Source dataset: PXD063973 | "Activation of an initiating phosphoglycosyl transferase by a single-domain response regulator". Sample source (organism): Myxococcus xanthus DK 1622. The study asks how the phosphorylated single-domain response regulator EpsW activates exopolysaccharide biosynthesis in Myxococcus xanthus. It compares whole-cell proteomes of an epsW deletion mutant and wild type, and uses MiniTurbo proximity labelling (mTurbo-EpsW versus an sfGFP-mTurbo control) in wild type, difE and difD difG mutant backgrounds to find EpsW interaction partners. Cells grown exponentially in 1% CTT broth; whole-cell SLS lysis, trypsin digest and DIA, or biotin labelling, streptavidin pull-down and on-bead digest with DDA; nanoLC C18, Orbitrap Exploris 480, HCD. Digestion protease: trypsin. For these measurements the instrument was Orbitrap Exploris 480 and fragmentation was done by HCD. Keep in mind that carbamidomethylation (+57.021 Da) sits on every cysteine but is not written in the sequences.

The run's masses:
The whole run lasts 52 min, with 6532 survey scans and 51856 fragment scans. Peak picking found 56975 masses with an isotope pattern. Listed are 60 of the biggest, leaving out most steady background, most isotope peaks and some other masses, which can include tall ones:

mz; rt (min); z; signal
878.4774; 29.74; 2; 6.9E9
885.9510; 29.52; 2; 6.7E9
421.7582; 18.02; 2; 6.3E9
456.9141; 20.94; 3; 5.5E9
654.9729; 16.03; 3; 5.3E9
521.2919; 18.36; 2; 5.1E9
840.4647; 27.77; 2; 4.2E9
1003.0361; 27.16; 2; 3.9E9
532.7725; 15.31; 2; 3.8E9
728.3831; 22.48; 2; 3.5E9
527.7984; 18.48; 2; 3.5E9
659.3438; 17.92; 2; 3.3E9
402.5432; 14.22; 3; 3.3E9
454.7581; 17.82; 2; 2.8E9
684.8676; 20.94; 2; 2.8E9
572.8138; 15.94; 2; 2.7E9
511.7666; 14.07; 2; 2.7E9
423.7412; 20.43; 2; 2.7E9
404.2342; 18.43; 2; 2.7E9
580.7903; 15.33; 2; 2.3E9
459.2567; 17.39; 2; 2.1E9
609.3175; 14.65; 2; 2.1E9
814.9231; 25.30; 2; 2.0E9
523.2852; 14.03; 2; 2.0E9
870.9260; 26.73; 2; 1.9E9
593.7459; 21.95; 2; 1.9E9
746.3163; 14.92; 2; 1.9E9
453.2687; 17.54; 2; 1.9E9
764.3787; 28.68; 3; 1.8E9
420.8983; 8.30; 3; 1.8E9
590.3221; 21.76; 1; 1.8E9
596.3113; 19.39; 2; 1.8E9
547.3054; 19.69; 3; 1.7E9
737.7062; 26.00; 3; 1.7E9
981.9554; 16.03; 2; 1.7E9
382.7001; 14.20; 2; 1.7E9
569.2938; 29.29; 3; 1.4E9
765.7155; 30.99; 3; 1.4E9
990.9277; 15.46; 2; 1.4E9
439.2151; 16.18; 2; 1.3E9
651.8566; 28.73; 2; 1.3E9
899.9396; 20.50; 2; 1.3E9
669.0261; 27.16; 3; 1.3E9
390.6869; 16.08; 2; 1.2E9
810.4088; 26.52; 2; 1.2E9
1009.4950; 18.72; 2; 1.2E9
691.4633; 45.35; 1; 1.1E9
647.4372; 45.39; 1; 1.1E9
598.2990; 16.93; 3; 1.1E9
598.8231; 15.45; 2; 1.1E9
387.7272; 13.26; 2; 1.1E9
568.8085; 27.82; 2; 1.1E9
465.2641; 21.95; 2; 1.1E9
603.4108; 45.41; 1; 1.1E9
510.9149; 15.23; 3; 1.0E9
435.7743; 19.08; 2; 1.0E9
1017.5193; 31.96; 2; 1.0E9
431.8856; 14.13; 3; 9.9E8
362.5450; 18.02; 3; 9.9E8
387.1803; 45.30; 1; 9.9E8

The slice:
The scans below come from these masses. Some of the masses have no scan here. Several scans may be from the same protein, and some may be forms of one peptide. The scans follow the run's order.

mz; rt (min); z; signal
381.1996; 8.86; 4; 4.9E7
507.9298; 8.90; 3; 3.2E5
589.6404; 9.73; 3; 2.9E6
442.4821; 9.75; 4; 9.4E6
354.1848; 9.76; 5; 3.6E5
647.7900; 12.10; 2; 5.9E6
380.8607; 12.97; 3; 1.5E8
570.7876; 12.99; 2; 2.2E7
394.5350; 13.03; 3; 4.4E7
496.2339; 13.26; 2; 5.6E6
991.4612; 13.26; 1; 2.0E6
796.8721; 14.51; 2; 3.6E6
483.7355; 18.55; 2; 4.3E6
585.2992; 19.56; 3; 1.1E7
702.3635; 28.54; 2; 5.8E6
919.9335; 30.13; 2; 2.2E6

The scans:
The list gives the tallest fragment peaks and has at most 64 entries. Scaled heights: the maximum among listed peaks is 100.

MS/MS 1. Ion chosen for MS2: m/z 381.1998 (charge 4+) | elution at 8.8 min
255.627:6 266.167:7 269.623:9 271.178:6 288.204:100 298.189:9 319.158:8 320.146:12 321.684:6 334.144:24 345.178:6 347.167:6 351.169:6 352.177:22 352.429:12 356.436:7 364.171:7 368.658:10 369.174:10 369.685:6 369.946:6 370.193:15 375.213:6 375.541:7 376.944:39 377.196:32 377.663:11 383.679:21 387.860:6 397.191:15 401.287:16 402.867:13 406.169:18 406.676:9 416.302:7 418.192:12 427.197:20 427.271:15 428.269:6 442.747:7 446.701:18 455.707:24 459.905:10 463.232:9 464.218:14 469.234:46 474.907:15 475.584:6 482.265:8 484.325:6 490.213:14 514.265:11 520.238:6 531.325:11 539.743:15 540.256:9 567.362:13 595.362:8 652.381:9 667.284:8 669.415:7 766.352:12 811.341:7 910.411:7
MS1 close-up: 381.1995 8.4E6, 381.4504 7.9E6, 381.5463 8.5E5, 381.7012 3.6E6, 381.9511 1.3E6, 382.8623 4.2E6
Matched peaks:
271.178 y2-NH3
288.204 y2
319.158 b5++
356.436 y12++++
376.944 p-NH3++++
377.196 p-NH3++++ iso1
383.679 b6++
401.287 y3
418.192 b7-H2O++
427.197 b7++
446.701 b8-H2O++
455.707 b8++
474.907 y12+++
484.325 y4
595.362 y5-NH3
652.381 y6-NH3
669.415 y6
766.352 b6
910.411 b8
Candidate: VHRDEESGQT[Dehydrated]IIR
Estimated probability: 90%
Source protein: Elongation factor G 1 (fusA1, Q1D9P5)

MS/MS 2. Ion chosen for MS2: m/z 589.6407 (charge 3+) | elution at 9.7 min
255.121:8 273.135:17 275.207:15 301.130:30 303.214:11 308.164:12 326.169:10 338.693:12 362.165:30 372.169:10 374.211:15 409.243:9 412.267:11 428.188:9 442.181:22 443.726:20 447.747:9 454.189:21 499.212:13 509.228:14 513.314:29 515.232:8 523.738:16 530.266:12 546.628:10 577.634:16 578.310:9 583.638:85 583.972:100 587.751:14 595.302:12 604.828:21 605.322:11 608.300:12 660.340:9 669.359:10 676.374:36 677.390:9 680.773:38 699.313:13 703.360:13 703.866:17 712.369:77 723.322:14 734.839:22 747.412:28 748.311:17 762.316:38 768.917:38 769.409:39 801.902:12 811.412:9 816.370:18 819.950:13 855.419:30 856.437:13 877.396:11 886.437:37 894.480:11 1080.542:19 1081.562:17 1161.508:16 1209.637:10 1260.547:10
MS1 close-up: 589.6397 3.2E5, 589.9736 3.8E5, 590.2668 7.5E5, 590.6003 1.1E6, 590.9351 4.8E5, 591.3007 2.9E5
Matched peaks:
275.207 y2
326.169 b3-H2O
338.693 y5++
374.211 y6++
412.267 y3
447.747 y7++
513.314 y4
546.628 y14+++
583.638 p-H2O+++
583.972 p-NH3+++
604.828 y10++
660.340 y11-NH3++
669.359 b6-H2O
676.374 y5
703.360 y12-H2O++
703.866 y12-NH3++
712.369 y12++
747.412 y6
768.917 y13++
801.902 b14-H2O++
855.419 b8-H2O
894.480 y7
1080.542 y9
Candidate: ETISQKGEFAYTHKK
Estimated probability: 99%
Source protein: Elongation factor G 1 (fusA1, Q1D9P5)

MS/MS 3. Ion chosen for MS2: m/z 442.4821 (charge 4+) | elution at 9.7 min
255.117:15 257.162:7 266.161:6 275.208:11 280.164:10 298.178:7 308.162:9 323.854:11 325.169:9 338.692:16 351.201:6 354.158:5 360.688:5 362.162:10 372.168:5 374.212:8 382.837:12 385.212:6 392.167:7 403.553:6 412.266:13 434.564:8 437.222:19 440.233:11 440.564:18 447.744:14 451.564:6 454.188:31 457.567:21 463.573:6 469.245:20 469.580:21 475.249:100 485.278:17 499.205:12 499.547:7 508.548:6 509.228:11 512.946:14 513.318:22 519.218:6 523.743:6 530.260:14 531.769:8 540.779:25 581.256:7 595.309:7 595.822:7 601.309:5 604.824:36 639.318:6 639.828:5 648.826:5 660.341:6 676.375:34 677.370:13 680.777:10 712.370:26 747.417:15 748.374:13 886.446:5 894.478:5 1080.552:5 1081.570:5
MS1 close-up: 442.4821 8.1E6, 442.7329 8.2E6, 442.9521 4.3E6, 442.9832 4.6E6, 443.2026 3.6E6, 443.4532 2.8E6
The same neutral mass as scan 2, in a different charge state and at about the same time. The peaks in common include that scan's y5++, y6, y6++, y7, y7++, y9, y10++ and y12++.
Matched peaks:
257.162 y4++
266.161 int. HK
275.208 y2
338.692 y5++
374.212 y6++
403.553 y10+++
412.266 y3
437.222 b8++
447.744 y7++
475.249 y12+++
512.946 y13+++
513.318 y4
531.769 y9-H2O++
540.779 y9++
595.822 y10-H2O++
604.824 y10++
660.341 y11-NH3++
676.375 y5
712.370 y12++
747.417 y6
894.478 y7
1080.552 y9
Candidate: ETISQKGEFAYTHKK
Estimated probability: 99%
Source protein: Elongation factor G 1 (fusA1, Q1D9P5)

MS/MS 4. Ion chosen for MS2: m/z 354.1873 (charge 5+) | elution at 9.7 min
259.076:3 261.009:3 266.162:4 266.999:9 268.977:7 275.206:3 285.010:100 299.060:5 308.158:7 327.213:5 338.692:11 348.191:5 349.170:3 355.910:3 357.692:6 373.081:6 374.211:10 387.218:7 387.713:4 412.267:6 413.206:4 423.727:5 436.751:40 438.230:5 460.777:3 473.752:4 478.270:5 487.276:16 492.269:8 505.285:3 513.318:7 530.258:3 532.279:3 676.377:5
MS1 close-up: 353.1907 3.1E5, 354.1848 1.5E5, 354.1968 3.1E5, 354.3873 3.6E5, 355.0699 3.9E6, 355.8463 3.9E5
The same neutral mass as scan 2, at another charge and at about the same time. Recurring here: scan 2's y2, y3, y4, y5, y5++ and y6++.
Matched peaks:
275.206 y2
338.692 y5++
374.211 y6++
412.267 y3
413.206 b4-H2O
513.318 y4
676.377 y5
Candidate: ETISQKGEFAYTHKK
Estimated probability: 90%
Source protein: Elongation factor G 1 (fusA1, Q1D9P5)

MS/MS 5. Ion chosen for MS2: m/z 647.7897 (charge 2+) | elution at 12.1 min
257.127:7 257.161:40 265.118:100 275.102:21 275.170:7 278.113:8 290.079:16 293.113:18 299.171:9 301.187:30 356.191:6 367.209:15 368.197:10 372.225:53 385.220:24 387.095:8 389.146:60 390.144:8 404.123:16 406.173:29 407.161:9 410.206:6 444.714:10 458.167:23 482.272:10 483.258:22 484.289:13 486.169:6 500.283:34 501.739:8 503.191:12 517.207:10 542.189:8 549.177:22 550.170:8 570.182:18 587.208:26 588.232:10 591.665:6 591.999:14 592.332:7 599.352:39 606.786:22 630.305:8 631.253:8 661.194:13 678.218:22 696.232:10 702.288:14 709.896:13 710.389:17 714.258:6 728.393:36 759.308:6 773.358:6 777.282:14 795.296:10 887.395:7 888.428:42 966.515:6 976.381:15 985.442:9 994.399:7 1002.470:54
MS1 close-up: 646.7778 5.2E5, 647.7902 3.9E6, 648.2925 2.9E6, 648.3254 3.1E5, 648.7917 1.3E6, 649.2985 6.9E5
Matched peaks:
257.127 int. QAG
257.161 int. AGK
265.118 a2
275.102 b2-H2O
278.113 int. YN
290.079 int. CE
293.113 b2
299.171 int. VQA
301.187 y3
356.191 y7-NH3++
372.225 y4
385.220 int. QAGK
389.146 b3-H2O
404.123 int. NCE
407.161 b3
444.714 y8++
483.258 y5-NH3
500.283 y5
501.739 y9++
503.191 int. NCEV
517.207 int. CEVQ
549.177 b4-H2O
599.352 y6
678.218 b5-H2O
696.232 b5
710.389 y7-H2O
728.393 y7
777.282 b6-H2O
795.296 b6
888.428 y8
976.381 b8-H2O
985.442 y9-NH3
994.399 b8
1002.470 y9
Candidate: EYNCEVQAGKP
Estimated probability: 99%
Source protein: Elongation factor G 1 (fusA1, Q1D9P5)

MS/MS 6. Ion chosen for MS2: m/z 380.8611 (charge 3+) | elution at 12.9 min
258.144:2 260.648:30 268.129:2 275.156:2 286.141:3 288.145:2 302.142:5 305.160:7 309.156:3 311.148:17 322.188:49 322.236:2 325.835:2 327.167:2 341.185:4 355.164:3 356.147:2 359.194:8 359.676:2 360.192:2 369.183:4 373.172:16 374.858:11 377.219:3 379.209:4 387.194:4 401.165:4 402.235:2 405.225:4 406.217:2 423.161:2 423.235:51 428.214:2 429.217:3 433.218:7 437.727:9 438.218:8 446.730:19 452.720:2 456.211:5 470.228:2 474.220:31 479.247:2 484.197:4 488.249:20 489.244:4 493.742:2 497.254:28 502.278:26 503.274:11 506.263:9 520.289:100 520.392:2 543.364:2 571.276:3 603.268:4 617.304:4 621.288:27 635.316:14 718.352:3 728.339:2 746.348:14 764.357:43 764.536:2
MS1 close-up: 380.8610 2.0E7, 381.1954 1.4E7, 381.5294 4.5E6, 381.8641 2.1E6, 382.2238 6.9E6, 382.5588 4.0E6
Matched peaks:
258.144 int. KE
260.648 y4++
302.142 b5-H2O++
305.160 y2-NH3
309.156 y5-H2O++
311.148 b5++
322.188 y2
341.185 int. TKE-H2O
355.164 int. KED-H2O
359.194 int. TKE
359.676 b6++
360.192 b3-NH3
373.172 int. KED
374.858 p-H2O+++
377.219 b3
405.225 y3-H2O
423.235 y3
437.727 y7-H2O++
438.218 y7-NH3++
446.730 y7++
470.228 int. KEDP
474.220 int. TKED
488.249 b4-H2O
497.254 y8++
502.278 y4-H2O
506.263 b4
520.289 y4
617.304 y5-H2O
621.288 b5
635.316 y5
746.348 y6-H2O
764.357 y6
Candidate: FTKEDPTFR
Estimated probability: 99%
Source protein: Elongation factor G 1 (fusA1, Q1D9P5)

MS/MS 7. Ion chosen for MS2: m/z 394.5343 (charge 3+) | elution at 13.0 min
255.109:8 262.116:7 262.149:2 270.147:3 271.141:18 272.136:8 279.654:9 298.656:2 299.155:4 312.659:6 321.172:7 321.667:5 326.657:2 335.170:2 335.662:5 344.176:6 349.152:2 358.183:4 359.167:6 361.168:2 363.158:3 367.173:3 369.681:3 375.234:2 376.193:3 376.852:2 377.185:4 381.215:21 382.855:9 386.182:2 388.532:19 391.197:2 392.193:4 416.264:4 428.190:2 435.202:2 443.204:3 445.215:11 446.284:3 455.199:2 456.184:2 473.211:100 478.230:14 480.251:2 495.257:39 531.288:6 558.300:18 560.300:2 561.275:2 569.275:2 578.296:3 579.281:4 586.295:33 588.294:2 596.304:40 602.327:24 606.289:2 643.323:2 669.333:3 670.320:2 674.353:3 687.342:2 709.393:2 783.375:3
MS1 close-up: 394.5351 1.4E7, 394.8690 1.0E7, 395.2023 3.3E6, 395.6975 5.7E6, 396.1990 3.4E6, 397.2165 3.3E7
Matched peaks:
255.109 b2-NH3
272.136 b2
298.656 y5++
335.170 b6-H2O++
335.662 b6-NH3++
344.176 b6++
349.152 int. NFS
358.183 int. RSN
359.167 b3
381.215 y3
388.532 p-H2O+++
392.193 b7-H2O++
445.215 a4
455.199 b4-H2O
456.184 b4-NH3
473.211 b4
478.230 y4-NH3
495.257 y4
558.300 a5
578.296 y5-H2O
579.281 y5-NH3
586.295 b5
596.304 y5
669.333 b6-H2O
670.320 b6-NH3
687.342 b6
709.393 y6
783.375 b7-H2O
Candidate: DRSNLTNFSK
Estimated probability: 99%
Source protein: Elongation factor G 1 (fusA1, Q1D9P5)

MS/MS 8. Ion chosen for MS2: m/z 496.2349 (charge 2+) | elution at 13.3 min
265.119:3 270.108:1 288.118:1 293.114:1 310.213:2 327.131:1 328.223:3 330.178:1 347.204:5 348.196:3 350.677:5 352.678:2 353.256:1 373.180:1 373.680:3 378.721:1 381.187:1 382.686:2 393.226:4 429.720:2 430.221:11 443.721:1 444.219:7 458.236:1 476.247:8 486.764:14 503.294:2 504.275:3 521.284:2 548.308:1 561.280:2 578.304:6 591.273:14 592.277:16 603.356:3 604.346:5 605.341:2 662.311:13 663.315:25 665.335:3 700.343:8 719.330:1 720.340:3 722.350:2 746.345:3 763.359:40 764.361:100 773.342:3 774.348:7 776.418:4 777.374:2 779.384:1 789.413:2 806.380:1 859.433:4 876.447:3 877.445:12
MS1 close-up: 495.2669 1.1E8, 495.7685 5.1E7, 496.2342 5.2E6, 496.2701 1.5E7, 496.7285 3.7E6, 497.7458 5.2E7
Matched peaks:
270.108 b3
327.131 b4
352.678 y7-H2O++
381.187 y8-H2O++
393.226 y3
521.284 y4
561.280 y5-NH3
578.304 y5
665.335 y6
722.350 y7
779.384 y8
Candidate: [Gln->pyro-Glu]-QTGGSGQFAR
Estimated probability: 90%
Source protein: Elongation factor G 1 (fusA1, Q1D9P5)
Likely interfering peptide: LLTADETAR, charge 2, m/z 495.27; its peaks: b3 328.223, y3 347.204, y4 476.247, y5 591.273, y6 662.311, y7 763.359, y8 876.447

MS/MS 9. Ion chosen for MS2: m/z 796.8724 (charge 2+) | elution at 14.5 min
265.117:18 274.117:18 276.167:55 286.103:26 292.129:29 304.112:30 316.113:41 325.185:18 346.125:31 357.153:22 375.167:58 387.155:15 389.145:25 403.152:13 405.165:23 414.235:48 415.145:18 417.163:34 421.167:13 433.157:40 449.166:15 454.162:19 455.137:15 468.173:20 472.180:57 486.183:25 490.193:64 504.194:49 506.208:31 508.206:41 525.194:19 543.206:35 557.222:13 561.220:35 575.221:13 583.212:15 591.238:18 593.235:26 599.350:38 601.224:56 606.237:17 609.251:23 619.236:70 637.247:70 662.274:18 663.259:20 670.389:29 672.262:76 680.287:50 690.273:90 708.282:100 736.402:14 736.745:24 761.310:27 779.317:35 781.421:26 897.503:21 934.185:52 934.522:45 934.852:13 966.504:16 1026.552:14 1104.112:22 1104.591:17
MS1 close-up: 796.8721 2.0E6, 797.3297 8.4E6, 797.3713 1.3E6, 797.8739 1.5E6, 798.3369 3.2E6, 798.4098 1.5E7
Against scan 5, the neutral mass is about 298.17 Da heavier. Moved by the same mass: that scan's y3 to 599.350 (y6 here), y4 to 670.389 (y7 here), y6 to 897.503 (y9 here), y7 to 1026.552 (y10 here).
Matched peaks:
265.117 a2
389.145 b3-H2O
414.235 y4
599.350 y6
670.389 y7
781.421 y8-NH3
897.503 y9
1026.552 y10
Candidate: EYNCEVQAGKPQVA
Estimated probability: 75%
Source protein: Elongation factor G 1 (fusA1, Q1D9P5), if the peptide is right

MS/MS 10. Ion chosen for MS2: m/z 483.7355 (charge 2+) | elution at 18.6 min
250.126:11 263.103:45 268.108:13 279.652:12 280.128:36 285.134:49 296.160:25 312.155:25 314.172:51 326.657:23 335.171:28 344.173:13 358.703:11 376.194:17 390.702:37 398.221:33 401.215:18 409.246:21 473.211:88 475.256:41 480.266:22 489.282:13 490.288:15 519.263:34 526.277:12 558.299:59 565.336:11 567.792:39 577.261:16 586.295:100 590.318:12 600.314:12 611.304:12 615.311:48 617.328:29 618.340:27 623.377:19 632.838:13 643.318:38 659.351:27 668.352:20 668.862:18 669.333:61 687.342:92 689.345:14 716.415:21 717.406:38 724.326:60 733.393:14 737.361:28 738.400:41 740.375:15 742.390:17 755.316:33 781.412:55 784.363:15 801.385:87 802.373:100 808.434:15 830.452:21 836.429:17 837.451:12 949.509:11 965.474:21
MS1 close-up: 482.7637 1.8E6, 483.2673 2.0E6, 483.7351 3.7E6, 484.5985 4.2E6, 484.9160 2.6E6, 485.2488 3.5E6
Against scan 7, the neutral mass is about 215.12 Da lighter. Shared peaks include scan 7's b4, b5, b6 and b6++. Moved by the same mass: scan 7's y4 to 280.128 (y2 here).
Matched peaks:
263.103 y2-NH3
280.128 y2
285.134 b5-NH3++
335.171 b6-H2O++
344.173 b6++
473.211 b4
558.299 a5
586.295 b5
659.351 a6
669.333 b6-H2O
687.342 b6
784.363 b7-NH3
801.385 b7
Candidate: DRSNLTNF
Estimated probability: 90%
Source protein: Elongation factor G 1 (fusA1, Q1D9P5)

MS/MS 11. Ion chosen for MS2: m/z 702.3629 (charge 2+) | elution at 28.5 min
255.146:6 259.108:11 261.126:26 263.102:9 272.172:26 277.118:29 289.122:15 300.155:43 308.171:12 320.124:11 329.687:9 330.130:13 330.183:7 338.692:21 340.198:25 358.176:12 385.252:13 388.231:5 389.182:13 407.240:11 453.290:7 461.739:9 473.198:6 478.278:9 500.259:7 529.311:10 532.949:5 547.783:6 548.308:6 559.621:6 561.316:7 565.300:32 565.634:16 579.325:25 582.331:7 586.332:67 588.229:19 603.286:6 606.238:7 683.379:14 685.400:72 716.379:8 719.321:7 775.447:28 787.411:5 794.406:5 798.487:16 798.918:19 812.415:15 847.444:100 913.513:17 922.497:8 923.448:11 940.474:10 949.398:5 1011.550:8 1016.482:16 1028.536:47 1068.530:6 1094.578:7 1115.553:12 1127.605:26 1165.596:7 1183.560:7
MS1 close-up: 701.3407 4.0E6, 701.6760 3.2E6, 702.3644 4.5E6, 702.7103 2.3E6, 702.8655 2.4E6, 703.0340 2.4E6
Matched peaks:
255.146 y2-NH3
259.108 b2-H2O
272.172 y2
277.118 b2
330.130 int. VDD
358.176 b3-H2O
385.252 y3
473.198 b4-H2O
529.311 y5
586.332 y6
588.229 b5-H2O
606.238 b5
685.400 y7
719.321 b6
798.487 y8
913.513 y9
1028.536 y10
1127.605 y11
Candidate: EFVDDIVGGSIPR
Estimated probability: 99%
Source protein: Elongation factor G 1 (fusA1, Q1D9P5)

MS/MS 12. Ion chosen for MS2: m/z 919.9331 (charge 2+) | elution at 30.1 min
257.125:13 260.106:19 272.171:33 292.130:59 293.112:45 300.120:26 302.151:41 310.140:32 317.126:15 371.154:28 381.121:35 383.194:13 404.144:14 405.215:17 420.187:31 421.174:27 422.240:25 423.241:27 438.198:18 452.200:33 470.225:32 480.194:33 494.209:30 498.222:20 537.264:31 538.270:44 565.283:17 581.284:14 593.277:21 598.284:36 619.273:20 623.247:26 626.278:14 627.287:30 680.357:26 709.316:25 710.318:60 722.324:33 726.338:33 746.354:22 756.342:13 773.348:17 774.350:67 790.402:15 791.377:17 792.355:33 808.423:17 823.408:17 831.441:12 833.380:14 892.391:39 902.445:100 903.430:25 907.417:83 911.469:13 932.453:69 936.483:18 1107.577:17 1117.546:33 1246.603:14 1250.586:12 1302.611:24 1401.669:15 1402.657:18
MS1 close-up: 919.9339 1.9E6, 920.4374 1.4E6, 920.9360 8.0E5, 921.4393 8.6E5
Matched peaks:
260.106 b2
292.130 y2-H2O
293.112 y2-NH3
300.120 int. PSD
310.140 y2
317.126 b3
371.154 int. PSDA
381.121 int. CGY
420.187 y3-H2O
421.174 y3-NH3
438.198 y3
470.225 int. PSDAV
480.194 b4
494.209 int. CGYI
537.264 y4
565.283 a5
593.277 b5
598.284 int. PSDAVQ
722.324 b6
792.355 y7-H2O
907.417 y8
932.453 b8
1117.546 y10
1246.603 y11
1302.611 b12
1401.669 b13
Candidate: VCGYIEPLPSDAVQQY
Estimated probability: 99%
Source protein: Elongation factor G 1 (fusA1, Q1D9P5)

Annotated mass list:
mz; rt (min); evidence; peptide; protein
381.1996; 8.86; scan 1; VHRDEESGQT[Dehydrated]IIR; fusA1
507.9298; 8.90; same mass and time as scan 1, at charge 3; VHRDEESGQT[Dehydrated]IIR; fusA1
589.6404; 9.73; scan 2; ETISQKGEFAYTHKK; fusA1
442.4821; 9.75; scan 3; ETISQKGEFAYTHKK; fusA1
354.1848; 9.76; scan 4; ETISQKGEFAYTHKK; fusA1
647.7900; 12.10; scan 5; EYNCEVQAGKP; fusA1
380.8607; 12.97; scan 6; FTKEDPTFR; fusA1
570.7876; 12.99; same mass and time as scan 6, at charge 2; FTKEDPTFR; fusA1
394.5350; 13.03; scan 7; DRSNLTNFSK; fusA1
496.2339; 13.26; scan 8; [Gln->pyro-Glu]-QTGGSGQFAR; fusA1
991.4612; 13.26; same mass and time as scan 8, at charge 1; [Gln->pyro-Glu]-QTGGSGQFAR; fusA1
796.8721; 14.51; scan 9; EYNCEVQAGKPQVA (uncertain); fusA1, if the peptide is right
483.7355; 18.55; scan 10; DRSNLTNF; fusA1
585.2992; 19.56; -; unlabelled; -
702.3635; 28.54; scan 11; EFVDDIVGGSIPR; fusA1
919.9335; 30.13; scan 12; VCGYIEPLPSDAVQQY; fusA1

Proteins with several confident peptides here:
- Scans 1, 2, 3, 4, 5, 6, 7, 8, 10, 11 and 12: 9 peptides of Elongation factor G 1 (fusA1, Q1D9P5). These scans cover residues 416-425, 430-451, 468-478 and 484-537 of its 704 residues. Scan 9 may belong here too.